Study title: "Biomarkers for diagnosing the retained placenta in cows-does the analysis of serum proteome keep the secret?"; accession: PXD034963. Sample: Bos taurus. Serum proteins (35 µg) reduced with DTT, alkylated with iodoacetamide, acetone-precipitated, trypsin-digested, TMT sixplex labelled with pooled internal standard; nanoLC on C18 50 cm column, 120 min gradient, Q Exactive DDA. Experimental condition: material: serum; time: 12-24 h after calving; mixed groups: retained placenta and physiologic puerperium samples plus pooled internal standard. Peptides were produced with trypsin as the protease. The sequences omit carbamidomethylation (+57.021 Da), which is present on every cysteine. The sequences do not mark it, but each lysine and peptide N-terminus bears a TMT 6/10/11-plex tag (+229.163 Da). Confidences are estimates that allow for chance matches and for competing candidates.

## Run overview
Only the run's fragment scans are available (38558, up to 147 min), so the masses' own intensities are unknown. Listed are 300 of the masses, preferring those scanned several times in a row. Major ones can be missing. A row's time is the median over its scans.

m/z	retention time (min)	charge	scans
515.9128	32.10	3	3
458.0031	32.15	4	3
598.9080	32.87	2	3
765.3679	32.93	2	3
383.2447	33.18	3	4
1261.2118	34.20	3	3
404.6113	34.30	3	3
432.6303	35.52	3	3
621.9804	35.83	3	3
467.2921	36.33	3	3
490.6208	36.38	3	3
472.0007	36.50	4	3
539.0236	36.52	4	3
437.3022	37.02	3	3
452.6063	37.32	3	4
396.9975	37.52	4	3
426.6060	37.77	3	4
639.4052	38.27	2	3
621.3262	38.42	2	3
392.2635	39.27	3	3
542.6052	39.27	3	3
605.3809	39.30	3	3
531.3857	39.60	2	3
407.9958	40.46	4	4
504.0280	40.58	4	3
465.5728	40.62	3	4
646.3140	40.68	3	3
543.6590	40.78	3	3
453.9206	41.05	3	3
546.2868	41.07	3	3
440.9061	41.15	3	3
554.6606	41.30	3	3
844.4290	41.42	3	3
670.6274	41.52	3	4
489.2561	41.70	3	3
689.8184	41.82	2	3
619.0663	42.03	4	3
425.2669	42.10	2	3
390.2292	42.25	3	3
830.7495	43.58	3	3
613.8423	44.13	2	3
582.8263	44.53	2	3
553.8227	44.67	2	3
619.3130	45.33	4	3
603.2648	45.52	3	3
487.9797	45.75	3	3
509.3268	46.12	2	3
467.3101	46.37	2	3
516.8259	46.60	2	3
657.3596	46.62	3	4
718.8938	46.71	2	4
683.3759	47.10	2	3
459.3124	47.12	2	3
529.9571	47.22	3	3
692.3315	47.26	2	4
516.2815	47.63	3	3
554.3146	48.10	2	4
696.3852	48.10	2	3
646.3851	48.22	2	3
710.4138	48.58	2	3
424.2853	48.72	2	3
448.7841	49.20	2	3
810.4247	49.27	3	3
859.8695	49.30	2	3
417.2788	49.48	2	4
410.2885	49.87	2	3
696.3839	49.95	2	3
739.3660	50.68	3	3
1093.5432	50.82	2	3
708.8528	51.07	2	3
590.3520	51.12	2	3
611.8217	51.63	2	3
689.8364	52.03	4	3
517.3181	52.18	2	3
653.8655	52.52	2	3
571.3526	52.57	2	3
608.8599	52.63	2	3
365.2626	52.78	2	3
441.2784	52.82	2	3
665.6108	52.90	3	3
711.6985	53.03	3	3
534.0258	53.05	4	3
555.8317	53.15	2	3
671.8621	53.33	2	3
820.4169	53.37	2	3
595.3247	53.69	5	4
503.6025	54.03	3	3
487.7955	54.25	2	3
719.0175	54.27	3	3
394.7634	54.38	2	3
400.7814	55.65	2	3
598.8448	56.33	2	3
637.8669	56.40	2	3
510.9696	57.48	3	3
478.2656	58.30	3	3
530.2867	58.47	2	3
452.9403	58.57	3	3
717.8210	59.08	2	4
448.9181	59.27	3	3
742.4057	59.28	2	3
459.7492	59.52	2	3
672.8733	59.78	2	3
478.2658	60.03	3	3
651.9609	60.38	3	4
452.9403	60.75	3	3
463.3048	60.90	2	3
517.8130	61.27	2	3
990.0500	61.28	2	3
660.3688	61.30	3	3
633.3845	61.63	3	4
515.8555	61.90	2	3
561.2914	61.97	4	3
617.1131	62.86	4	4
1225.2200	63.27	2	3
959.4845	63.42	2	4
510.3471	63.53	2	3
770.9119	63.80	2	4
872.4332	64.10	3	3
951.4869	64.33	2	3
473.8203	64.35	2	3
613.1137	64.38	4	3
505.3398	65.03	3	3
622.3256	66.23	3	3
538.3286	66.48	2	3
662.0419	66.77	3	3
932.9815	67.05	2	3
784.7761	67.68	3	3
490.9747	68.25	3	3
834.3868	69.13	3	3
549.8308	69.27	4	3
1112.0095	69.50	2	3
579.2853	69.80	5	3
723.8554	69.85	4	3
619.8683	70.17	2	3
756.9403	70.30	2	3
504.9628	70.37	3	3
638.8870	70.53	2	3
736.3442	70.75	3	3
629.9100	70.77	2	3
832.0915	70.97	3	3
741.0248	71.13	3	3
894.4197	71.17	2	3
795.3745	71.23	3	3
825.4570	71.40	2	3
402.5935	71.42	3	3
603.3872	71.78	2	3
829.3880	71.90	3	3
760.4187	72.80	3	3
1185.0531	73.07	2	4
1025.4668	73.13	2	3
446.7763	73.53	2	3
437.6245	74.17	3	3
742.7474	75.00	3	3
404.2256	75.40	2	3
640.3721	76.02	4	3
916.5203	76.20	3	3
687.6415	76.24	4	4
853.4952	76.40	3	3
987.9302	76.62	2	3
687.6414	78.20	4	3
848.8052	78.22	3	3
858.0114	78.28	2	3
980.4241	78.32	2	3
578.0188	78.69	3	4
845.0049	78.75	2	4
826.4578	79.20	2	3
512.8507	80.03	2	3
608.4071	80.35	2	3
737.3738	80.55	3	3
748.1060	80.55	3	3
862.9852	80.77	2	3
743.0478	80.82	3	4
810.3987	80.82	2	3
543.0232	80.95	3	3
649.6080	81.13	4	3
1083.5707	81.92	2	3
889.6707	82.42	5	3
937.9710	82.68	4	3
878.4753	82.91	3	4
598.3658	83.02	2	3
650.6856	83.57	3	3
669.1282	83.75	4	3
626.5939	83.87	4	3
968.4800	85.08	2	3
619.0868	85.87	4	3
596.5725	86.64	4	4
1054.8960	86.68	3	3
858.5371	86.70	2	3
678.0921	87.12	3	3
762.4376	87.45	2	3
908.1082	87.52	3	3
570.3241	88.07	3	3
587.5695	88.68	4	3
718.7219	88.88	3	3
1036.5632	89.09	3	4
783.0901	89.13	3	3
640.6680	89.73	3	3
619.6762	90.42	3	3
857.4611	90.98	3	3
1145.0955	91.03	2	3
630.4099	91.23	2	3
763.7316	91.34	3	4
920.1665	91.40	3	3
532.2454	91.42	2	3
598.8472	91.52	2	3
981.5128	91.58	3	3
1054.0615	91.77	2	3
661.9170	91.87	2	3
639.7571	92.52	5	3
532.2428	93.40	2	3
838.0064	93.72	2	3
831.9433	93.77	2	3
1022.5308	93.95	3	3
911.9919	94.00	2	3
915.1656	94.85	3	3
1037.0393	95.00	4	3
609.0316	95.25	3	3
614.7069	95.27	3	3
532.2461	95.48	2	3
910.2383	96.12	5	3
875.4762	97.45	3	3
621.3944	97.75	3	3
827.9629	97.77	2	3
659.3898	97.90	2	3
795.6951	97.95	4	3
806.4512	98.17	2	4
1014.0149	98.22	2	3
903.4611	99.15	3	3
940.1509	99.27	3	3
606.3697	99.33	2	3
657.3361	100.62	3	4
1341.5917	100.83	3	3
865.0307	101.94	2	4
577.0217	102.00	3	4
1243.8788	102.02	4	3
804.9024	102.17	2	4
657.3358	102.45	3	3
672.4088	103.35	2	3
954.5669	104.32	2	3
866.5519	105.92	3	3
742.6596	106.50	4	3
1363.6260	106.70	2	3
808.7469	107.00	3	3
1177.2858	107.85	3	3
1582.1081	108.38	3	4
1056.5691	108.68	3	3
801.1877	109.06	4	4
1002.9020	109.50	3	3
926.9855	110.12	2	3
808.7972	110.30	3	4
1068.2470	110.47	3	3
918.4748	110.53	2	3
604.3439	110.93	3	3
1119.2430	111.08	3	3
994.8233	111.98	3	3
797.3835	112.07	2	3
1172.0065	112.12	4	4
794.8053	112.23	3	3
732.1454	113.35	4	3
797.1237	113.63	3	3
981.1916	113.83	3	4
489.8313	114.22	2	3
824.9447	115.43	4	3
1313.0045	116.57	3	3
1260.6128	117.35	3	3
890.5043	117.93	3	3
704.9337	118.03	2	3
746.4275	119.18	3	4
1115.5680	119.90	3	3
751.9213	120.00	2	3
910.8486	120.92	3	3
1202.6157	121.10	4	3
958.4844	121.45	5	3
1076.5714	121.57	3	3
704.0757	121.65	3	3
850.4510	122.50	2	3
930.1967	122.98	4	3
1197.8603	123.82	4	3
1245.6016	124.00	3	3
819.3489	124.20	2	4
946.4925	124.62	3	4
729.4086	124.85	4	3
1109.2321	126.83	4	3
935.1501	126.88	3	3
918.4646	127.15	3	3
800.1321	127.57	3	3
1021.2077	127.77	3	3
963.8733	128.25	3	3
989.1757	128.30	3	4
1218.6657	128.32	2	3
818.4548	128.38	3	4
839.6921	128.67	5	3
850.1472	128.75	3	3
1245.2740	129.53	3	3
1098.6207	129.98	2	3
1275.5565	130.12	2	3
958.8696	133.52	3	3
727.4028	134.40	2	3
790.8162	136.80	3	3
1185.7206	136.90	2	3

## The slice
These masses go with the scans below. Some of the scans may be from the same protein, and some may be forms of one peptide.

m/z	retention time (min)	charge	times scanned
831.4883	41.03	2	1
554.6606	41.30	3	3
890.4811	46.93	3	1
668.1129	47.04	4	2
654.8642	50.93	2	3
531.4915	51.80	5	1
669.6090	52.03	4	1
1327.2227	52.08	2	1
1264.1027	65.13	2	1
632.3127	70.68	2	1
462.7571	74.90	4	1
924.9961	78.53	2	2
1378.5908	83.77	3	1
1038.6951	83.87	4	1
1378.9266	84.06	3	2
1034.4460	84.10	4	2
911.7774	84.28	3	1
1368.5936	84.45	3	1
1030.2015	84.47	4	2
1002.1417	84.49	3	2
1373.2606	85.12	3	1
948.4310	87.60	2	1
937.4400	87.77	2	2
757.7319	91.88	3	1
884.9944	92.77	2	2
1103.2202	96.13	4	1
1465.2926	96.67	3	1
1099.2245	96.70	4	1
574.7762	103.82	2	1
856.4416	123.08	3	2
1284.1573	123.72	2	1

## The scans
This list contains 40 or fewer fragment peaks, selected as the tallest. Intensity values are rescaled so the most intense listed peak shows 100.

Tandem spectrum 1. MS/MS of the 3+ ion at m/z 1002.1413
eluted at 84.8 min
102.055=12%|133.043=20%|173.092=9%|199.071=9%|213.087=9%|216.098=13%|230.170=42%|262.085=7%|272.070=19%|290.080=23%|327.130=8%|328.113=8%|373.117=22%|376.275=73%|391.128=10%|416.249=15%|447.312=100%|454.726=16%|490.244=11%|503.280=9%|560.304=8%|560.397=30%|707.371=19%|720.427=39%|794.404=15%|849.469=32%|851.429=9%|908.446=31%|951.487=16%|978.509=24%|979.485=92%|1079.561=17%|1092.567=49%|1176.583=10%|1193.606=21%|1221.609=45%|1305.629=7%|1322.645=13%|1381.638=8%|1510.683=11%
Proposed peptide: WSGFSGGAIECETAENTEECIAK
Certainty: confident
Other candidates: none in contention
Protein: Serotransferrin (TF, Q29443)
Peak annotations: {"447.31": "y2", "979.49": "b8", "376.28": "y1", "1092.57": "b9", "1221.61": "b10", "230.17": "cleaved tag", "720.43": "y4", "849.47": "y5", "908.45": "b7", "560.40": "y3", "978.51": "y6", "290.08": "int(EC)", "373.12": "int(CET-18)", "1193.61": "y8", "133.04": "imm. C(cam)", "707.37": "b4", "272.07": "int(EC-18)", "1079.56": "y7", "951.49": "a8", "416.25": "b1", "794.40": "b5", "216.10": "int(NT)", "1322.65": "y9", "102.06": "imm. E", "1510.68": "b12", "391.13": "int(CET)", "1176.58": "y8-17", "851.43": "b6", "503.28": "b2", "173.09": "int(TA)", "560.30": "b3", "1381.64": "b11", "262.09": "int(EC-28)", "1305.63": "y9-17"}

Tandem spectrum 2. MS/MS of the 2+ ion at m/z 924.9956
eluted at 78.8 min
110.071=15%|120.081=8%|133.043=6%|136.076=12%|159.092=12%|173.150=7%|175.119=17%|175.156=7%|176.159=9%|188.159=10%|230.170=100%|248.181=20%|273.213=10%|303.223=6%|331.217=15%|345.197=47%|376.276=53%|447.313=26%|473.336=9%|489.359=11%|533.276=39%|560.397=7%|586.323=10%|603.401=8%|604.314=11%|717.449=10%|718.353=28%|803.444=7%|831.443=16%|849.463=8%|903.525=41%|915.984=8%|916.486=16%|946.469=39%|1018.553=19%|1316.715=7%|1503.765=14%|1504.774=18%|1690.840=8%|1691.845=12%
Proposed peptide: TSDANIN(+0.98)WNNLK
Certainty: confident
Other candidates: none in contention
Protein: Serotransferrin (TF, Q29443)
Peak annotations: {"230.17": "cleaved tag", "376.28": "y1", "903.53": "y5", "946.47": "b7", "533.28": "b3", "718.35": "b5", "1018.55": "y6", "916.49": "precursor-17^2", "831.44": "b6", "331.22": "b1", "159.09": "imm. W", "489.36": "y2", "604.31": "b4", "717.45": "y4", "915.98": "precursor-18^2", "603.40": "y3", "803.44": "a6", "1316.72": "y9", "303.22": "a1"}

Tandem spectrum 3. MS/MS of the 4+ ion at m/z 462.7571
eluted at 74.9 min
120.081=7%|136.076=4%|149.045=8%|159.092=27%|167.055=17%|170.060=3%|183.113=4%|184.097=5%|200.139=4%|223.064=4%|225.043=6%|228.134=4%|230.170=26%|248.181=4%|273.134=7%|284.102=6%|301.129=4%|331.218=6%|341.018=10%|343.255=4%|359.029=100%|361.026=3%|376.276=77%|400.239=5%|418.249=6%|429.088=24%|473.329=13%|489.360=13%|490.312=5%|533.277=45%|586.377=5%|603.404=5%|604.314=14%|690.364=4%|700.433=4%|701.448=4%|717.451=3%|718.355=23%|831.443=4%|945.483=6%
Compared with scan 2, this peptide measures about 0.98 Da lighter. Recurring here: that scan's b3, b4, b5, b6, y1, y2, y3 and y4. Moved by the same mass: that scan's b7 to 945.48.
Proposed peptide: TSDANINWNNLK
Certainty: confident
Other candidates: none in contention
Protein: Serotransferrin (TF, Q29443)
Peak annotations: {"376.28": "y1", "533.28": "b3", "159.09": "imm. W", "230.17": "cleaved tag", "718.36": "b5", "604.31": "b4", "489.36": "y2", "273.13": "int(NW-28)", "945.48": "b7", "418.25": "b2", "331.22": "b1", "400.24": "b2-18", "586.38": "y3-17", "603.40": "y3", "301.13": "int(NW)", "200.14": "int(NI-28)", "831.44": "b6", "228.13": "int(NI)", "690.36": "a5", "717.45": "y4"}

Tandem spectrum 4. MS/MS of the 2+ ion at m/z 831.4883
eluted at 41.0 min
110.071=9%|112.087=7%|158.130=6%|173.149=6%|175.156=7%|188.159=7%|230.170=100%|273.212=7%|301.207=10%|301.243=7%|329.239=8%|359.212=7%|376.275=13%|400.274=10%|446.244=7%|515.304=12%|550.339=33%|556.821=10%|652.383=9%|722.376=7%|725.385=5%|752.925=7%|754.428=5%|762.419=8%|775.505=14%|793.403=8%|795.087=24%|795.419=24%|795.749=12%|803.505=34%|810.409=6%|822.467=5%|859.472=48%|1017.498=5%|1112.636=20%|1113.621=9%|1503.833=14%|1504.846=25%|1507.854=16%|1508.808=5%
Proposed peptide: ESKPPDSSK
Certainty: confident
Other candidates: none in contention
Protein: Serotransferrin (TF, Q29443)
Peak annotations: {"230.17": "cleaved tag", "859.47": "y6", "803.51": "b3", "550.34": "y3", "1112.64": "b6", "775.51": "a3", "376.28": "y1", "556.82": "b6^2", "652.38": "y8^2", "762.42": "y5", "446.24": "b2", "359.21": "b1"}

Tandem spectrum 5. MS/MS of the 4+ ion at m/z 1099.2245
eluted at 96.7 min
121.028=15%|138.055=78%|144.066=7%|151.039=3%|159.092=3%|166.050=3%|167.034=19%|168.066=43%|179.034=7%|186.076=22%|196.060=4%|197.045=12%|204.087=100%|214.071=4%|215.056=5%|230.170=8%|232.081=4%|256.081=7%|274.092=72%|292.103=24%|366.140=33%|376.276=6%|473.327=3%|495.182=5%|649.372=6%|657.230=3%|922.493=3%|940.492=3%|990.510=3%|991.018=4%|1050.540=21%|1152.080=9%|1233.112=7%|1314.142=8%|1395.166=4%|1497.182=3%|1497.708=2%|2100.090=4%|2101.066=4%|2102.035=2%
Proposed peptide: N(+2495.87)SSLCALCIGSEK at M+1
Certainty: probable
Other candidates: none in contention
Protein: Serotransferrin (TF, Q29443)
Peak annotations: {"204.09": "ox HexNAc", "138.06": "ox HexNAc fragment", "274.09": "ox NeuAc-H2O", "168.07": "ox HexNAc-2H2O", "366.14": "ox HexHexNAc", "292.10": "ox NeuAc", "186.08": "ox HexNAc-H2O", "1050.54": "Y1^2", "1152.08": "Y2^2", "1314.14": "Y4^2", "230.17": "cleaved tag", "1233.11": "Y3^2", "144.07": "ox HexNAc fragment", "649.37": "y4", "376.28": "y1", "1395.17": "Y5^2", "2100.09": "Y1", "657.23": "ox HexHexNAcNeuAc", "922.49": "y6"}

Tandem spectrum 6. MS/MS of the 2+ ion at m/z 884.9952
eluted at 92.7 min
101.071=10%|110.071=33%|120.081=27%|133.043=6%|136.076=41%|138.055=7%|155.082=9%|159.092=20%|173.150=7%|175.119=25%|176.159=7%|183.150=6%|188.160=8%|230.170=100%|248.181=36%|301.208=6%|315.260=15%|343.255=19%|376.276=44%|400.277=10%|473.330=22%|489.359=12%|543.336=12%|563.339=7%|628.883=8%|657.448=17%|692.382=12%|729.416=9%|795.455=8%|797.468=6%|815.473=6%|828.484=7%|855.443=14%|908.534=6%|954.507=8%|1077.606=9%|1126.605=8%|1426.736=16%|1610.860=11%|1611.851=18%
Proposed peptide: LGYEYVTALQNLR
Certainty: confident
Other candidates: none in contention
Protein: Serotransferrin (TF, Q29443)
Peak annotations: {"230.17": "cleaved tag", "136.08": "imm. Y", "175.12": "y1", "343.26": "b1", "1426.74": "y12", "315.26": "a1", "855.44": "b5", "692.38": "b4", "400.28": "b2", "101.07": "imm. Q", "1077.61": "y9", "1126.61": "b8", "954.51": "b6", "563.34": "b3", "815.47": "y7", "797.47": "y7-18"}

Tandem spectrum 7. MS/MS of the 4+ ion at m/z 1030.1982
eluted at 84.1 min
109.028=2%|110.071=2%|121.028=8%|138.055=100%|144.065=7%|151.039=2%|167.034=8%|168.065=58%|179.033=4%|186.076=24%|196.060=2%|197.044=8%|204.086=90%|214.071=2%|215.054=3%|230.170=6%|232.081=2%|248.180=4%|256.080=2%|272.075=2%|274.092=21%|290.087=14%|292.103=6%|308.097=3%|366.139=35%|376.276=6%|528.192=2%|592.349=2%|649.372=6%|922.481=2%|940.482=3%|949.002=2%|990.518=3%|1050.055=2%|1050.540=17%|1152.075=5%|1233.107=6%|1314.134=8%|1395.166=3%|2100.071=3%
Proposed peptide: N(+2220.77)SSLCALCIGSEK
Certainty: probable
Other candidates: none in contention
Protein: Serotransferrin (TF, Q29443)
Peak annotations: {"138.06": "ox HexNAc fragment", "204.09": "ox HexNAc", "168.07": "ox HexNAc-2H2O", "366.14": "ox HexHexNAc", "186.08": "ox HexNAc-H2O", "274.09": "ox NeuAc-H2O", "1050.54": "Y1^2", "290.09": "ox NeuGc-H2O", "1314.13": "Y4^2", "144.07": "ox HexNAc fragment", "292.10": "ox NeuAc", "230.17": "cleaved tag", "1233.11": "Y3^2", "376.28": "y1", "649.37": "y4", "1152.08": "Y2^2", "2100.07": "Y1", "308.10": "ox NeuGc", "1395.17": "Y5^2", "949.00": "Y0^2", "592.35": "y3", "922.48": "y6", "528.19": "ox Hex2HexNAc"}

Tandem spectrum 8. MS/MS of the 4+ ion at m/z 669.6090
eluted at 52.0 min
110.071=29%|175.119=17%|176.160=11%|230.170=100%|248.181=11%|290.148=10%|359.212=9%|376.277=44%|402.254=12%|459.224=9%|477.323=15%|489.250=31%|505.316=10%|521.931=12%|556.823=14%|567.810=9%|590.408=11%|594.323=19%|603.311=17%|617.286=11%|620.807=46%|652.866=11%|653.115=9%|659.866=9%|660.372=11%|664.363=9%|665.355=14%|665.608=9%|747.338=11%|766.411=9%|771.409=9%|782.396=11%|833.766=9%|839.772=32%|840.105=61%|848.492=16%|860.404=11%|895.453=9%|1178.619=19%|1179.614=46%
Proposed peptide: ESKPPDSSKDECMVK and a sodium ion in place of a proton (+21.982 Da), position not fixed by the fragments
Certainty: possible
Other candidates: none in contention
Protein: Serotransferrin (TF, Q29443), if the peptide is right
Peak annotations: {"230.17": "cleaved tag", "376.28": "y1", "556.82": "b6^2", "665.36": "precursor-17^4", "402.25": "b3^2", "521.93": "y9^3", "782.40": "y9^2", "359.21": "b1", "459.22": "y5^2", "665.61": "precursor-17^4+i", "766.41": "y4"}

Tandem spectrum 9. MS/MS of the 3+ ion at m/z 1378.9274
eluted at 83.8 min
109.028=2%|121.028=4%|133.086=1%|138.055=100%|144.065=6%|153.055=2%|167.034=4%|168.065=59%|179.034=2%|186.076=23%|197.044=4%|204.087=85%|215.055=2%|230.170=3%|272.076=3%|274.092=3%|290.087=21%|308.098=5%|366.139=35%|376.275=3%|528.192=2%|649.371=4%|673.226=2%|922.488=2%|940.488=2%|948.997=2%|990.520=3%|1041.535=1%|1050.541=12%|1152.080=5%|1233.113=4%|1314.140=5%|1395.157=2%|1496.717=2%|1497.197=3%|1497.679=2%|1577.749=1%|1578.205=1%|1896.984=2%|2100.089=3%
Proposed peptide: N(+2236.76)SSLCALCIGSEK at M+1
Certainty: probable
Other candidates: none in contention
Protein: Serotransferrin (TF, Q29443)
Peak annotations: {"138.06": "ox HexNAc fragment", "204.09": "ox HexNAc", "168.07": "ox HexNAc-2H2O", "366.14": "ox HexHexNAc", "186.08": "ox HexNAc-H2O", "290.09": "ox NeuGc-H2O", "1050.54": "Y1^2", "144.07": "ox HexNAc fragment", "308.10": "ox NeuGc", "1152.08": "Y2^2", "1314.14": "Y4^2", "1233.11": "Y3^2", "649.37": "y4", "230.17": "cleaved tag", "376.28": "y1", "2100.09": "Y1", "922.49": "y6", "528.19": "ox Hex2HexNAc", "949.00": "Y0^2", "1395.16": "Y5^2", "1896.98": "Y0"}

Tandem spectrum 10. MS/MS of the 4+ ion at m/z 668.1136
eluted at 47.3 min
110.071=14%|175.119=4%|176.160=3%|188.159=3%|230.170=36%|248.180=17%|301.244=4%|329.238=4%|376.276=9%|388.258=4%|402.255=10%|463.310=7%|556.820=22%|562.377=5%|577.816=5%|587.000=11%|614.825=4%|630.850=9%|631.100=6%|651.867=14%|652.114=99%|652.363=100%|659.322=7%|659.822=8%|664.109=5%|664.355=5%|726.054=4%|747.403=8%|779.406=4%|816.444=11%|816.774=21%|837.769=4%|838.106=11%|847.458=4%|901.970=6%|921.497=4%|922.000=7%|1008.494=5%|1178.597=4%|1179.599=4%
Proposed peptide: ESKPPDSSKDECM(+15.99)VK
Certainty: probable
Other candidates: none in contention
Protein: Serotransferrin (TF, Q29443)
Peak annotations: {"652.36": "precursor-64^4+i", "652.11": "precursor-64^4", "230.17": "cleaved tag", "556.82": "b6^2", "587.00": "b10^3", "402.26": "b3^2", "376.28": "y1", "747.40": "y9-64^2", "847.46": "y5-64", "779.41": "y9^2"}

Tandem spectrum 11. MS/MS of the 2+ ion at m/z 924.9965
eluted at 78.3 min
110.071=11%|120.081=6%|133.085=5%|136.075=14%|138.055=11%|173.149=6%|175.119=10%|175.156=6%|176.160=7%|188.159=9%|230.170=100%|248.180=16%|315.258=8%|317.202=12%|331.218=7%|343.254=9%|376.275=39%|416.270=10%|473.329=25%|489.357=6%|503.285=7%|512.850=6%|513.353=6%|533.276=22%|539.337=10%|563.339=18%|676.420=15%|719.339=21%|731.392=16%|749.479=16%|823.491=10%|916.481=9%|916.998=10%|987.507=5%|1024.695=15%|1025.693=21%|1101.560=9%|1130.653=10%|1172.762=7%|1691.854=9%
Same precursor as scan 2. A modification may sit on another residue here, which would move the fragments between the two sites. Shared peaks include that scan's b1, b3, y1 and y2.
Proposed peptide: TSDAN(+0.98)INWNNLK
Certainty: likely
Other candidates: none in contention
Protein: Serotransferrin (TF, Q29443), if the peptide is right
Peak annotations: {"230.17": "cleaved tag", "376.28": "y1", "533.28": "b3", "719.34": "b5", "1130.65": "y7", "916.48": "precursor-17^2", "331.22": "b1", "489.36": "y2"}

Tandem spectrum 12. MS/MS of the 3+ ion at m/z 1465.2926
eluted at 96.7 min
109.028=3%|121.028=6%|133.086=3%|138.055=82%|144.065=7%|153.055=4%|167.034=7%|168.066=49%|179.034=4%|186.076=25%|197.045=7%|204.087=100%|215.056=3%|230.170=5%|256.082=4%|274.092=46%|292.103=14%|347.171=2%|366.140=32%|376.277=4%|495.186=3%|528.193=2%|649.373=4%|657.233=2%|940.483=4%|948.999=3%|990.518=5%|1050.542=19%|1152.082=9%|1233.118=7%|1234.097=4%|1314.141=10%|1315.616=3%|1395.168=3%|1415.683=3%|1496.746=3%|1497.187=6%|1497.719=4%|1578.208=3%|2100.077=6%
Proposed peptide: none found

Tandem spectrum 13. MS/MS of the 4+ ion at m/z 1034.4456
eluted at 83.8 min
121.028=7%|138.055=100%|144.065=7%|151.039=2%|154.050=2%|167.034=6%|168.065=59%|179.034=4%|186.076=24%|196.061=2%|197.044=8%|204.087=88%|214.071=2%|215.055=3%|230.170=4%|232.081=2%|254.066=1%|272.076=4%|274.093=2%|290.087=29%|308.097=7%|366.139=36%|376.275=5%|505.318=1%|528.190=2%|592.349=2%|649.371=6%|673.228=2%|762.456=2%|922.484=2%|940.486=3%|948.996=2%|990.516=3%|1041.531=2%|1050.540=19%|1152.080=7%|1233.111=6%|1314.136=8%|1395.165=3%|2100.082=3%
Proposed peptide: N(+2236.76)SSLCALCIGSEK at M+1
Certainty: probable
Other candidates: none in contention
Protein: Serotransferrin (TF, Q29443)
Peak annotations: {"138.06": "ox HexNAc fragment", "204.09": "ox HexNAc", "168.07": "ox HexNAc-2H2O", "366.14": "ox HexHexNAc", "290.09": "ox NeuGc-H2O", "186.08": "ox HexNAc-H2O", "1050.54": "Y1^2", "1314.14": "Y4^2", "144.07": "ox HexNAc fragment", "308.10": "ox NeuGc", "1152.08": "Y2^2", "649.37": "y4", "1233.11": "Y3^2", "376.28": "y1", "230.17": "cleaved tag", "2100.08": "Y1", "1395.17": "Y5^2", "922.48": "y6", "949.00": "Y0^2", "592.35": "y3", "762.46": "y5", "528.19": "ox Hex2HexNAc", "505.32": "y2"}

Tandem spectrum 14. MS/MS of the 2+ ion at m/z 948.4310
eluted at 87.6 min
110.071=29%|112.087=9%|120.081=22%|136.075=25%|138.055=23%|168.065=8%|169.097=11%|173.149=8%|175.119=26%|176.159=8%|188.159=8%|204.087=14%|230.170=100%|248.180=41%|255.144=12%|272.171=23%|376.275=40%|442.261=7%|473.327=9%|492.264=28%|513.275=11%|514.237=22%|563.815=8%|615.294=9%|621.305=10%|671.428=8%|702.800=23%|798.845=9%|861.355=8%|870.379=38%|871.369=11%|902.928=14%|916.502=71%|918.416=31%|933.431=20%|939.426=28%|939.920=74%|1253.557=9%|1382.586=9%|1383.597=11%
Proposed peptide: FDEFFSAGCAPGSPR with a sodium ion in place of a proton (+21.982 Da) (unlocalised)
Certainty: possible
Other candidates: none in contention
Protein: Serotransferrin (TF, Q29443), if the peptide is right
Peak annotations: {"230.17": "cleaved tag", "939.92": "precursor-17^2", "939.43": "precursor-18^2", "492.26": "b2", "175.12": "y1", "272.17": "y2", "702.80": "y13^2", "120.08": "imm. F", "255.14": "y2-17", "1383.60": "b10", "513.28": "y5", "615.29": "a3", "112.09": "imm. R-17", "1253.56": "y12"}

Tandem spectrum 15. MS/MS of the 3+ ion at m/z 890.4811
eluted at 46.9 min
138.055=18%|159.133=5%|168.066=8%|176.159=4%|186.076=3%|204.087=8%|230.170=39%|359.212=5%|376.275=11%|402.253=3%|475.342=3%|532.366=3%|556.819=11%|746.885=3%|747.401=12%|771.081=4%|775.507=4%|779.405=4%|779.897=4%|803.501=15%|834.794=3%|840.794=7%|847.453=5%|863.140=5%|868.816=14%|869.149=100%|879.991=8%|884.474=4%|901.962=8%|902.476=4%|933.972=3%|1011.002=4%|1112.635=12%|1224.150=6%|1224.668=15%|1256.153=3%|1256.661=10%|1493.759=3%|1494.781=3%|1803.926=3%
Same neutral mass as scan 10, in a different charge state and at about the same time. The peaks in common include that scan's b3^2, b6^2, y1 and y9^2.
Proposed peptide: ESKPPDSSKDECM(+15.99)VK
Certainty: probable
Other candidates: none in contention
Protein: Serotransferrin (TF, Q29443)
Peak annotations: {"869.15": "precursor-64^3", "230.17": "cleaved tag", "803.50": "b3", "1112.64": "b6", "747.40": "y9-64^2", "376.28": "y1", "556.82": "b6^2", "879.99": "b10^2", "359.21": "b1", "847.45": "y5-64", "775.51": "a3", "779.41": "y9^2", "884.47": "precursor-18^3", "771.08": "y14^3", "933.97": "y12^2", "402.25": "b3^2", "475.34": "y2"}

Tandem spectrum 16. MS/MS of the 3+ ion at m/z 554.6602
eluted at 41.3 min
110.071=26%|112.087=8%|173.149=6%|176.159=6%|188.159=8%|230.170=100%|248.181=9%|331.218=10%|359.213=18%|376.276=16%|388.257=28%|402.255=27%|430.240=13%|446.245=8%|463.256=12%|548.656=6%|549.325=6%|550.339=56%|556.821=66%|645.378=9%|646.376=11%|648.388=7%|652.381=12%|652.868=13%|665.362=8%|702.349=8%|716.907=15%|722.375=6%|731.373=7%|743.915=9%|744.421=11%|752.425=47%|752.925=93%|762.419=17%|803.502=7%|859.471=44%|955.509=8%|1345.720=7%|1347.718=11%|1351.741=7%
The same neutral mass as scan 4, in a different charge state and at about the same time. The peaks in common include that scan's b2, b3, b6^2, y1, y3, y5, y6 and y8^2.
Proposed peptide: ESKPPDSSK
Certainty: confident
Other candidates: none in contention
Protein: Serotransferrin (TF, Q29443)
Peak annotations: {"230.17": "cleaved tag", "556.82": "b6^2", "550.34": "y3", "859.47": "y6", "402.26": "b3^2", "359.21": "b1", "762.42": "y5", "376.28": "y1", "430.24": "y6^2", "652.38": "y8^2", "331.22": "a1", "665.36": "y4", "446.25": "b2", "803.50": "b3", "548.66": "precursor-18^3"}

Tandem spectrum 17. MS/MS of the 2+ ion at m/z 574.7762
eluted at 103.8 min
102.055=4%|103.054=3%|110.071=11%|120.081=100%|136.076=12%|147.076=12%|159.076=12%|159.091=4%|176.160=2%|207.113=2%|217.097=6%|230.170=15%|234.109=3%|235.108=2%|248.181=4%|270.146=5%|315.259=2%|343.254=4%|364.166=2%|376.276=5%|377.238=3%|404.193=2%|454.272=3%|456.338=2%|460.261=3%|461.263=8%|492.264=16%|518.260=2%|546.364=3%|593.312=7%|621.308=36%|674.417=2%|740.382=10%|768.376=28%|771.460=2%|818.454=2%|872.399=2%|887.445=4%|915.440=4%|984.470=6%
Proposed peptide: FDEFFSAG
Certainty: confident
Other candidates: none in contention
Protein: Serotransferrin (TF, Q29443)
Peak annotations: {"120.08": "imm. F", "621.31": "b3", "768.38": "b4", "492.26": "b2", "230.17": "cleaved tag", "159.08": "int(SA)", "147.08": "y2", "740.38": "a4", "593.31": "a3", "984.47": "b6-18", "217.10": "int(FS-18)", "102.06": "imm. E", "915.44": "b5", "887.45": "a5", "234.11": "y3", "377.24": "b1", "235.11": "int(FS)", "207.11": "int(FS-28)"}

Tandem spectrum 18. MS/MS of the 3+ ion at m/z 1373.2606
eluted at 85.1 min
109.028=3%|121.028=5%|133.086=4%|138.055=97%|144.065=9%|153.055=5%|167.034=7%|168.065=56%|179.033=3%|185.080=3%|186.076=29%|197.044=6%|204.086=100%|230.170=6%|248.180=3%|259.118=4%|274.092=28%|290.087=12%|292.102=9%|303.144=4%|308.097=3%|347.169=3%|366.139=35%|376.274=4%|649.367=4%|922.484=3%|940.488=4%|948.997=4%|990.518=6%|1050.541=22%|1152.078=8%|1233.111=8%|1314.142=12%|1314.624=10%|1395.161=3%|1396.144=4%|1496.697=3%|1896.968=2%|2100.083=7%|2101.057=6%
Proposed peptide: N(+2220.77)SSLCALCIGSEK
Certainty: probable
Other candidates: none in contention
Protein: Serotransferrin (TF, Q29443)
Peak annotations: {"204.09": "ox HexNAc", "138.06": "ox HexNAc fragment", "168.07": "ox HexNAc-2H2O", "366.14": "ox HexHexNAc", "186.08": "ox HexNAc-H2O", "274.09": "ox NeuAc-H2O", "1050.54": "Y1^2", "1314.14": "Y4^2", "290.09": "ox NeuGc-H2O", "144.07": "ox HexNAc fragment", "292.10": "ox NeuAc", "1152.08": "Y2^2", "1233.11": "Y3^2", "2100.08": "Y1", "230.17": "cleaved tag", "376.27": "y1", "649.37": "y4", "949.00": "Y0^2", "308.10": "ox NeuGc", "1395.16": "Y5^2", "922.48": "y6", "1896.97": "Y0"}

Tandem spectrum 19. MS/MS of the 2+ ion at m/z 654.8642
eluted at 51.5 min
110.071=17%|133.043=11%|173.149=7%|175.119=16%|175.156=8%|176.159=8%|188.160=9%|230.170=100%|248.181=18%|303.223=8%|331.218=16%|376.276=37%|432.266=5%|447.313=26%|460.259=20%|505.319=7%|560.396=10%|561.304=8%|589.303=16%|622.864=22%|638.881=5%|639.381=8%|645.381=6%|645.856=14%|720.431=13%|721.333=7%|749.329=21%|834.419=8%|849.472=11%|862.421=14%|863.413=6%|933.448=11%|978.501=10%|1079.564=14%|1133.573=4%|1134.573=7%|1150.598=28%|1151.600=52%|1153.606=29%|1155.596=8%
Against scan 1, the neutral mass is about 1695.69 Da lighter. The peaks in common include scan 1's y1, y2, y3, y4, y5 and y6.
Proposed peptide: TEECIAK
Certainty: confident
Other candidates: none in contention
Protein: Serotransferrin (TF, Q29443)
Peak annotations: {"230.17": "cleaved tag", "376.28": "y1", "447.31": "y2", "749.33": "b4", "460.26": "b2", "589.30": "b3", "331.22": "b1", "862.42": "b5", "645.86": "precursor-18^2", "720.43": "y4", "849.47": "y5", "933.45": "b6", "133.04": "imm. C(cam)", "560.40": "y3", "978.50": "y6", "561.30": "a3", "303.22": "a1", "834.42": "a5", "432.27": "a2"}

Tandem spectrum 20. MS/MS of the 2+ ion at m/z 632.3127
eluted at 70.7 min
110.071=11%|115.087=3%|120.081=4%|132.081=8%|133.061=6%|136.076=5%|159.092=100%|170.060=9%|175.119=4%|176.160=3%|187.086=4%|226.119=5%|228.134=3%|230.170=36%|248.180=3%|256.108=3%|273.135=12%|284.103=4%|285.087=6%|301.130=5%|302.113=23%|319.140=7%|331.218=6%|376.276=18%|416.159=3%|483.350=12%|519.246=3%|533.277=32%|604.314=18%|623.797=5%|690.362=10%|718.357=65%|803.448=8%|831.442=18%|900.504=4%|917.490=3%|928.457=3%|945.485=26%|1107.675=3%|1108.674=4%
Against scan 3, the neutral mass is about 584.39 Da lighter. The peaks in common include scan 3's b1, b3, b4, b5, b6 and b7. Moved by the same mass: scan 3's y4 to 133.06 (y1 here).
Proposed peptide: TSDANINWN
Certainty: confident
Other candidates: none in contention
Protein: Serotransferrin (TF, Q29443)
Peak annotations: {"159.09": "imm. W", "718.36": "b5", "230.17": "cleaved tag", "533.28": "b3", "945.49": "b7", "302.11": "y2-17", "604.31": "b4", "831.44": "b6", "690.36": "a5", "803.45": "a6", "319.14": "y2", "331.22": "b1", "133.06": "y1", "301.13": "y2-18", "623.80": "precursor-17^2", "917.49": "a7", "416.16": "y3-17", "228.13": "int(NI)", "928.46": "b7-17"}

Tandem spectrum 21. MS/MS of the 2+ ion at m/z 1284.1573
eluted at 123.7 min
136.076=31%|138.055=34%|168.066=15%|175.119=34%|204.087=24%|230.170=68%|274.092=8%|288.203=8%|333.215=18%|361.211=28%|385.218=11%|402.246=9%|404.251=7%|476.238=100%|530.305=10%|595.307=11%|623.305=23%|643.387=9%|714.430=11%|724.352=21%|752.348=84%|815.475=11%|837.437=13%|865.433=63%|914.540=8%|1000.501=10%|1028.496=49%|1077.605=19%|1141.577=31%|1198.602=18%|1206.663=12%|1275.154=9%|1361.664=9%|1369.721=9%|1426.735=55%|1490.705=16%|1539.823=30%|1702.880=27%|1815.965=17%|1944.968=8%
Compared with scan 6, the neutral mass is about 798.32 Da heavier. The peaks in common include scan 6's y1, y7, y9 and y12. Moved by the same mass: that scan's b1 to 1141.58 (b7 here), b2 to 1198.60 (b8 here), b3 to 1361.66 (b9 here), b4 to 1490.71 (b10 here).
Proposed peptide: MDFELYLGYEYVTALQNLR
Certainty: confident
Other candidates: none in contention
Protein: Serotransferrin (TF, Q29443)
Peak annotations: {"476.24": "b2", "752.35": "b4", "230.17": "cleaved tag", "865.43": "b5", "1426.74": "y12", "1028.50": "b6", "175.12": "y1", "1141.58": "b7", "136.08": "imm. Y", "1539.82": "y13", "361.21": "b1", "1702.88": "y14", "623.31": "b3", "724.35": "a4", "1077.61": "y9", "1198.60": "b8", "333.22": "a1", "1815.97": "y15", "1490.71": "b10", "837.44": "a5", "815.48": "y7", "595.31": "a3", "714.43": "y6", "385.22": "y3-17", "530.31": "y4", "1000.50": "a6", "1275.15": "precursor-18^2", "1369.72": "y11", "402.25": "y3", "643.39": "y5", "1361.66": "b9", "914.54": "y8", "288.20": "y2"}

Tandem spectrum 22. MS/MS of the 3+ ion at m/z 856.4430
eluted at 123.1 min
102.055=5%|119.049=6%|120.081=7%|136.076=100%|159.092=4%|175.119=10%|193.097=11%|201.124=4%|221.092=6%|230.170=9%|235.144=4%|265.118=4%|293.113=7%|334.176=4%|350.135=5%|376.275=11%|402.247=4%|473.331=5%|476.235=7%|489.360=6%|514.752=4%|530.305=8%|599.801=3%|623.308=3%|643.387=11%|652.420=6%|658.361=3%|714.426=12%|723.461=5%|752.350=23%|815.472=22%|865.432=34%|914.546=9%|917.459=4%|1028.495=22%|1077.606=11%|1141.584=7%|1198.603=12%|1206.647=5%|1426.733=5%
The same neutral mass as scan 21, in a different charge state. The peaks in common include scan 21's y3, y4, y5, y6, y7, y8, y9 and y12.
Proposed peptide: MDFELYLGYEYVTALQNLR
Certainty: confident
Other candidates: none in contention
Protein: Serotransferrin (TF, Q29443)
Peak annotations: {"136.08": "imm. Y", "865.43": "b5", "752.35": "b4", "815.47": "y7", "1028.50": "b6", "714.43": "y6", "1198.60": "b8", "193.10": "int(GY-28)", "643.39": "y5", "1077.61": "y9", "175.12": "y1", "914.55": "y8", "230.17": "cleaved tag", "530.31": "y4", "1141.58": "b7", "293.11": "int(YE)", "476.24": "b2", "120.08": "imm. F", "221.09": "int(GY)", "1206.65": "y10", "102.06": "imm. E", "350.14": "int(GYE)", "1426.73": "y12", "402.25": "y3", "265.12": "int(YE-28)", "201.12": "int(VT)", "334.18": "int(YLG)", "623.31": "b3"}

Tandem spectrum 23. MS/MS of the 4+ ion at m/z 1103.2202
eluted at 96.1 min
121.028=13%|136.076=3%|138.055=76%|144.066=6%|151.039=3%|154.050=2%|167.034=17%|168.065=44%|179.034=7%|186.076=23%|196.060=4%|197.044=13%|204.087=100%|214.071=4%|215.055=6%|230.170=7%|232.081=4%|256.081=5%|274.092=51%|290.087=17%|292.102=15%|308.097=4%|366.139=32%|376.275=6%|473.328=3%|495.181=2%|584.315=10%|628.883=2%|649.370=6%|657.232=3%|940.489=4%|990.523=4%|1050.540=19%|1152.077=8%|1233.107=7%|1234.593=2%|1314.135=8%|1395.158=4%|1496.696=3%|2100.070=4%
Proposed peptide: unknown

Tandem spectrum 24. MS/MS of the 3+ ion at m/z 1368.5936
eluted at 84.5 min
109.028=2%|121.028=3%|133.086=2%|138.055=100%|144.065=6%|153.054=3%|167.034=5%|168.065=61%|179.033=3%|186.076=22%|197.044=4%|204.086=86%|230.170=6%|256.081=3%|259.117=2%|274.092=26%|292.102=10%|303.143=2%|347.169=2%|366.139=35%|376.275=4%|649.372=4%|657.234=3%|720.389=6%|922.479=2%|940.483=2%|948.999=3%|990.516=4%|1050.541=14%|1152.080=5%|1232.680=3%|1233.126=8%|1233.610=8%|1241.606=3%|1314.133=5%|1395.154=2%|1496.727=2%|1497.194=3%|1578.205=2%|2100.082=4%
Proposed peptide: N(+2204.77)SSLCALCIGSEK at M+2
Certainty: probable
Other candidates: none in contention
Protein: Serotransferrin (TF, Q29443)
Peak annotations: {"138.06": "ox HexNAc fragment", "204.09": "ox HexNAc", "168.07": "ox HexNAc-2H2O", "366.14": "ox HexHexNAc", "274.09": "ox NeuAc-H2O", "186.08": "ox HexNAc-H2O", "1050.54": "Y1^2", "292.10": "ox NeuAc", "1233.13": "Y3^2", "144.07": "ox HexNAc fragment", "230.17": "cleaved tag", "1314.13": "Y4^2", "1152.08": "Y2^2", "2100.08": "Y1", "376.28": "y1", "649.37": "y4", "949.00": "Y0^2", "657.23": "ox HexHexNAcNeuAc", "922.48": "y6", "1395.15": "Y5^2"}

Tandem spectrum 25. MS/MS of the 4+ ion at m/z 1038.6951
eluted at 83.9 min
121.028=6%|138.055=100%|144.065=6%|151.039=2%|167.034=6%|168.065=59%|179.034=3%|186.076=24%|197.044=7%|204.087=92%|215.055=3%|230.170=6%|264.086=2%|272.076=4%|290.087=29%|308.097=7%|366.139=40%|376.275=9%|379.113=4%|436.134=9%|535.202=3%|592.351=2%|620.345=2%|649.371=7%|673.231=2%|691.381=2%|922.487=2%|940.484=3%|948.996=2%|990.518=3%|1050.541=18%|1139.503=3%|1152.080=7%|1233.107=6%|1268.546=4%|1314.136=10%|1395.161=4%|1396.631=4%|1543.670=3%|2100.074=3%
Proposed peptide: N(+2253.78)SSLCALCIGSEK at M+1
Certainty: probable
Other candidates: none in contention
Protein: Serotransferrin (TF, Q29443)
Peak annotations: {"138.06": "ox HexNAc fragment", "204.09": "ox HexNAc", "168.07": "ox HexNAc-2H2O", "366.14": "ox HexHexNAc", "290.09": "ox NeuGc-H2O", "186.08": "ox HexNAc-H2O", "1050.54": "Y1^2", "1314.14": "Y4^2", "376.28": "y1", "649.37": "y4", "308.10": "ox NeuGc", "1152.08": "Y2^2", "144.07": "ox HexNAc fragment", "230.17": "cleaved tag", "1233.11": "Y3^2", "1395.16": "Y5^2", "2100.07": "Y1", "922.49": "y6", "949.00": "Y0^2", "592.35": "y3"}

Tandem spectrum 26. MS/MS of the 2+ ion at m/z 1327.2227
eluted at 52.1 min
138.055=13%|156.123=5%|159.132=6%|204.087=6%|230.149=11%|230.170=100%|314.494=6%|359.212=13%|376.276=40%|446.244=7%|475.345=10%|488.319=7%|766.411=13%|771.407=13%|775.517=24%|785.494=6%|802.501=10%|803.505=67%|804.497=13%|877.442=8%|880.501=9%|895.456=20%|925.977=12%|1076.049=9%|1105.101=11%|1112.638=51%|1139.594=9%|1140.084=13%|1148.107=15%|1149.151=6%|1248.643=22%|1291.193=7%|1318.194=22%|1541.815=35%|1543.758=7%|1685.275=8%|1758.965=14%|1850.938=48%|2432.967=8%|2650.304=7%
Compared with scan 15, the neutral mass is about 15.99 Da lighter. Recurring here: scan 15's b1, b3, b6, y1 and y2. Shifted by that mass, divided by the ion's charge: that scan's y9^2 to 771.41, y12^2 to 925.98.
Proposed peptide: ESKPPDSSKDECMVK
Certainty: confident
Other candidates: none in contention
Protein: Serotransferrin (TF, Q29443)
Peak annotations: {"230.17": "cleaved tag", "803.51": "b3", "1112.64": "b6", "1850.94": "y12", "376.28": "y1", "1541.82": "y9", "775.52": "a3", "1318.19": "precursor-18^2", "895.46": "y5", "1148.11": "y14^2", "1758.97": "b10", "766.41": "y4", "771.41": "y9^2", "359.21": "b1", "925.98": "y12^2", "475.35": "y2", "1139.59": "b14^2", "877.44": "y11^2", "446.24": "b2", "785.49": "b3-18"}

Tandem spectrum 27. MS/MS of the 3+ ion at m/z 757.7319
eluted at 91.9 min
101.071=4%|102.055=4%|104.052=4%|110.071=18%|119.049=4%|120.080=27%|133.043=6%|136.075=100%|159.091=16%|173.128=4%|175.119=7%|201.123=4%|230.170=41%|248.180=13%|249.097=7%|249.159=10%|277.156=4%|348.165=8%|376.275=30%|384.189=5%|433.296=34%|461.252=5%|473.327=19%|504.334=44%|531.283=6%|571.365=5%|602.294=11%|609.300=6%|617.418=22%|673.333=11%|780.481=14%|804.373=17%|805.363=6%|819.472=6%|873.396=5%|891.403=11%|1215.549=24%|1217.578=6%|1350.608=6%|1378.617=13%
Proposed peptide: GEADAMSLD(-18.01)GGYLYIAGK
Certainty: probable
Other candidates: none in contention
Protein: Serotransferrin (TF, Q29443)
Peak annotations: {"136.08": "imm. Y", "504.33": "y3", "230.17": "cleaved tag", "433.30": "y2", "376.28": "y1", "1215.55": "b11", "617.42": "y4", "804.37": "b6", "780.48": "y5", "1378.62": "b12", "673.33": "b5", "891.40": "b7", "602.29": "b4", "249.16": "int(YL-28)", "873.40": "b7-18", "104.05": "imm. M", "102.06": "imm. E", "277.16": "int(YL)", "201.12": "int(SL)", "173.13": "int(SL-28)"}

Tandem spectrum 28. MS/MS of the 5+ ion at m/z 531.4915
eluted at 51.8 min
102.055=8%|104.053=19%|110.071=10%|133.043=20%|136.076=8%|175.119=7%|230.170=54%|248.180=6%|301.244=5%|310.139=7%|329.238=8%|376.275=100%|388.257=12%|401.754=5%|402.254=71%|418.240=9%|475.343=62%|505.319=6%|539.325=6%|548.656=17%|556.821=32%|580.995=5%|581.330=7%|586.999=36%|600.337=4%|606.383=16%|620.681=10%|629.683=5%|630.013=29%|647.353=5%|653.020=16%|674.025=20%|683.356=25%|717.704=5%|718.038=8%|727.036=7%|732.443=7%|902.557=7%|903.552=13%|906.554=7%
Against scan 15, the neutral mass is about 16.00 Da lighter. Shared peaks include scan 15's b3^2, b6^2, y1 and y2.
Proposed peptide: ESKPPDSSKDECMVK
Certainty: confident
Other candidates: none in contention
Protein: Serotransferrin (TF, Q29443)
Peak annotations: {"376.28": "y1", "402.25": "b3^2", "475.34": "y2", "230.17": "cleaved tag", "587.00": "b10^3", "556.82": "b6^2", "630.01": "b11^3", "683.36": "b12^3", "133.04": "imm. C(cam)", "104.05": "imm. M", "548.66": "b9^3", "606.38": "y3", "102.06": "imm. E", "727.04": "b13^3", "310.14": "int(PPD)", "647.35": "int(DSSK)", "600.34": "b7^2"}

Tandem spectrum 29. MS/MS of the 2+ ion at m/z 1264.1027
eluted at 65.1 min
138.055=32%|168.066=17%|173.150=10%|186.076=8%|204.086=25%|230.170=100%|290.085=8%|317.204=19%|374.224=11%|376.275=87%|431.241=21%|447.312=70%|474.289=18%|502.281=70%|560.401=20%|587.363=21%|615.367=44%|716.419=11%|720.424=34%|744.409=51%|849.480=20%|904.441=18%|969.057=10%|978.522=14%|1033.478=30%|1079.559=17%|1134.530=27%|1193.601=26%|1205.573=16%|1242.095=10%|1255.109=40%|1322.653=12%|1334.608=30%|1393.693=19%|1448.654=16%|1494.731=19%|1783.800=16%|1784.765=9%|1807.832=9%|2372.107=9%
Compared with scan 1, this peptide measures about 477.21 Da lighter. Recurring here: that scan's y2, y3, y4, y5, y6, y7, y8 and y9. Shifted by that mass: that scan's b6 to 374.22 (b2 here), b7 to 431.24 (b3 here), b8 to 502.28 (b4 here), b9 to 615.37 (b5 here), b10 to 744.41 (b6 here).
Proposed peptide: SGGAIECETAENTEECIAK
Certainty: confident
Other candidates: none in contention
Protein: Serotransferrin (TF, Q29443)
Peak annotations: {"230.17": "cleaved tag", "376.28": "y1", "447.31": "y2", "502.28": "b4", "744.41": "b6", "615.37": "b5", "1255.11": "precursor-18^2", "720.42": "y4", "1033.48": "b8", "1334.61": "b11", "1134.53": "b9", "1193.60": "y8", "431.24": "b3", "560.40": "y3", "849.48": "y5", "317.20": "b1", "1393.69": "y10", "1494.73": "y11", "474.29": "a4", "904.44": "b7", "1079.56": "y7", "1205.57": "b10", "1783.80": "y13", "1448.65": "b12", "978.52": "y6", "1322.65": "y9", "374.22": "b2", "716.42": "a6"}

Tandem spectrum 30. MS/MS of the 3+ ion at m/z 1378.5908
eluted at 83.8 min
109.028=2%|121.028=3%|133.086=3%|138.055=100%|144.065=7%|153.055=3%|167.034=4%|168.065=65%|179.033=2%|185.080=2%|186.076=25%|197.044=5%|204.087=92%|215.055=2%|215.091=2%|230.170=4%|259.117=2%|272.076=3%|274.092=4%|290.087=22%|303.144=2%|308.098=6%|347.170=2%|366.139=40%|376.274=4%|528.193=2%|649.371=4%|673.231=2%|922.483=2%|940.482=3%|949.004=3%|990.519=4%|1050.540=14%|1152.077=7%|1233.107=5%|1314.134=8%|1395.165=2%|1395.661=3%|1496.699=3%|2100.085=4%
Proposed peptide: NSSLCALCIGSEK, glycosylated (about 2237 Da of glycan, composition uncertain)
Certainty: probable
Other candidates: none in contention
Protein: Serotransferrin (TF, Q29443)
Peak annotations: {"138.06": "ox HexNAc fragment", "204.09": "ox HexNAc", "168.07": "ox HexNAc-2H2O", "366.14": "ox HexHexNAc", "186.08": "ox HexNAc-H2O", "290.09": "ox NeuGc-H2O", "1050.54": "Y1^2", "1314.13": "Y4^2", "1152.08": "Y2^2", "144.07": "ox HexNAc fragment", "308.10": "ox NeuGc", "1233.11": "Y3^2", "2100.09": "Y1", "649.37": "y4", "230.17": "cleaved tag", "376.27": "y1", "1395.66": "Y5^2+i", "949.00": "Y0^2", "922.48": "y6", "1395.17": "Y5^2", "528.19": "ox Hex2HexNAc"}

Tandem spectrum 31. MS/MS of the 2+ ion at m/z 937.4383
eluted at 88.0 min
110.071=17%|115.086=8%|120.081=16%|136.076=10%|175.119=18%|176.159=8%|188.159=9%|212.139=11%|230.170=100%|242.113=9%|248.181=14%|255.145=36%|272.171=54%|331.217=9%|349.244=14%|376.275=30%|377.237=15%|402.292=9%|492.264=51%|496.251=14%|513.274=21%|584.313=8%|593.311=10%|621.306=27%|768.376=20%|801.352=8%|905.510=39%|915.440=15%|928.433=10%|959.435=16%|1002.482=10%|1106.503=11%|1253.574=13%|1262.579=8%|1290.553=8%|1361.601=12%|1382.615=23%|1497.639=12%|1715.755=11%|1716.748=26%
Relative to scan 17, the neutral mass is about 725.32 Da heavier. The peaks in common include that scan's b1, b2, b3, b4 and b5. Shifted by that mass: that scan's y3 to 959.44 (y10 here).
Proposed peptide: FDEFFSAGCAPGSPR
Certainty: confident
Other candidates: none in contention
Protein: Serotransferrin (TF, Q29443)
Peak annotations: {"230.17": "cleaved tag", "272.17": "y2", "492.26": "b2", "255.15": "y2-17", "621.31": "b3", "1382.62": "y13", "513.27": "y5", "768.38": "b4", "175.12": "y1", "120.08": "imm. F", "959.44": "y10", "377.24": "b1", "915.44": "b5", "496.25": "y5-17", "349.24": "a1", "1253.57": "y12", "1497.64": "y14", "1361.60": "b10", "1106.50": "y11", "1002.48": "b6", "928.43": "precursor-18^2", "593.31": "a3", "242.11": "int(PGS)", "1290.55": "b9", "584.31": "y6"}

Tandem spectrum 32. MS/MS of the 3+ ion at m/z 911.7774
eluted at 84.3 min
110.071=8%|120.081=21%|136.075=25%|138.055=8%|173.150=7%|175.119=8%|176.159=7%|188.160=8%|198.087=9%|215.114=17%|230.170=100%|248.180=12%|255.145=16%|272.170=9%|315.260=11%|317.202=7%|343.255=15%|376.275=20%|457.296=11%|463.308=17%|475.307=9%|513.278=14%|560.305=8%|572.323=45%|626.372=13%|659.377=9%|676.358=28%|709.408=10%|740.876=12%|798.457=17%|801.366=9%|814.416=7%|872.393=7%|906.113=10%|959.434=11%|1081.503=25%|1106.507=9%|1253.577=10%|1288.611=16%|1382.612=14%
Against scan 31, the neutral mass is about 859.45 Da heavier. Shared peaks include scan 31's y1, y2, y5, y10, y11, y12 and y13.
Proposed peptide: INN(+0.98)CKFDEFFSAGCAPGSPR
Certainty: confident
Other candidates: none in contention
Protein: Serotransferrin (TF, Q29443)
Peak annotations: {"230.17": "cleaved tag", "572.32": "b3", "676.36": "b7^2", "1081.50": "y17^2", "120.08": "imm. F", "255.15": "y2-17", "343.26": "b1", "1382.61": "y13", "513.28": "y5", "740.88": "b8^2", "315.26": "a1", "457.30": "b2", "959.43": "y10", "1253.58": "y12", "1106.51": "y11", "272.17": "y2", "801.37": "y8", "175.12": "y1", "872.39": "y9", "814.42": "b9^2"}

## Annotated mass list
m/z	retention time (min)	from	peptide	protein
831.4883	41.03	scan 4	ESKPPDSSK	TF
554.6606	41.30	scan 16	ESKPPDSSK	TF
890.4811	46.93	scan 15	ESKPPDSSKDECM(+15.99)VK	TF
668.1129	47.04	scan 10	ESKPPDSSKDECM(+15.99)VK	TF
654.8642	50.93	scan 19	TEECIAK	TF
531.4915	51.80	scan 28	ESKPPDSSKDECMVK	TF
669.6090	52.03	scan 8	ESKPPDSSKDECMVK + a sodium ion in place of a proton (+21.982 Da) (site open) (only a guess)	TF, if the peptide is right
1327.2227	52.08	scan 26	ESKPPDSSKDECMVK	TF
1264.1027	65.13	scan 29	SGGAIECETAENTEECIAK	TF
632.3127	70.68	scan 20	TSDANINWN	TF
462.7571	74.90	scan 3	TSDANINWNNLK	TF
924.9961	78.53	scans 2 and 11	TSDANIN(+0.98)WNNLK	TF
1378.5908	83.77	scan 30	NSSLCALCIGSEK plus an N-glycan near 2237 Da; its composition is open	TF
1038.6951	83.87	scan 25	N(+2253.78)SSLCALCIGSEK at M+1	TF
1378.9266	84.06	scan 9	N(+2236.76)SSLCALCIGSEK at M+1	TF
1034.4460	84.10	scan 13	N(+2236.76)SSLCALCIGSEK at M+1	TF
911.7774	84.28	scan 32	INN(+0.98)CKFDEFFSAGCAPGSPR	TF
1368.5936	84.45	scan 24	N(+2204.77)SSLCALCIGSEK at M+2	TF
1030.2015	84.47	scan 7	N(+2220.77)SSLCALCIGSEK	TF
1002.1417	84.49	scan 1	WSGFSGGAIECETAENTEECIAK	TF
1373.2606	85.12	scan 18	N(+2220.77)SSLCALCIGSEK	TF
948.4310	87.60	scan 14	FDEFFSAGCAPGSPR, carrying a sodium ion in place of a proton (+21.982 Da) at an undetermined site (only a guess)	TF, if the peptide is right
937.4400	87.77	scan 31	FDEFFSAGCAPGSPR	TF
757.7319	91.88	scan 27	GEADAMSLD(-18.01)GGYLYIAGK	TF
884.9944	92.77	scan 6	LGYEYVTALQNLR	TF
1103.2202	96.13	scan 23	unknown	-
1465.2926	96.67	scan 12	unknown	-
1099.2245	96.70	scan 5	N(+2495.87)SSLCALCIGSEK at M+1	TF
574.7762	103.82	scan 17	FDEFFSAG	TF
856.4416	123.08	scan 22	MDFELYLGYEYVTALQNLR	TF
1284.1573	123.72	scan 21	MDFELYLGYEYVTALQNLR	TF

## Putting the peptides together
- Scans 1, 2, 3, 4, 5, 6, 7, 9, 10, 13, 15, 16, 17, 18, 19, 20, 21, 22, 24, 25, 26, 27, 28, 29, 30, 31 and 32: 14 peptides of Serotransferrin (TF, Q29443). These scans cover residues 332-365, 380-402, 406-423, 457-468 and 494-526 of its 704 residues. Scans 8, 11 and 14 may belong here too.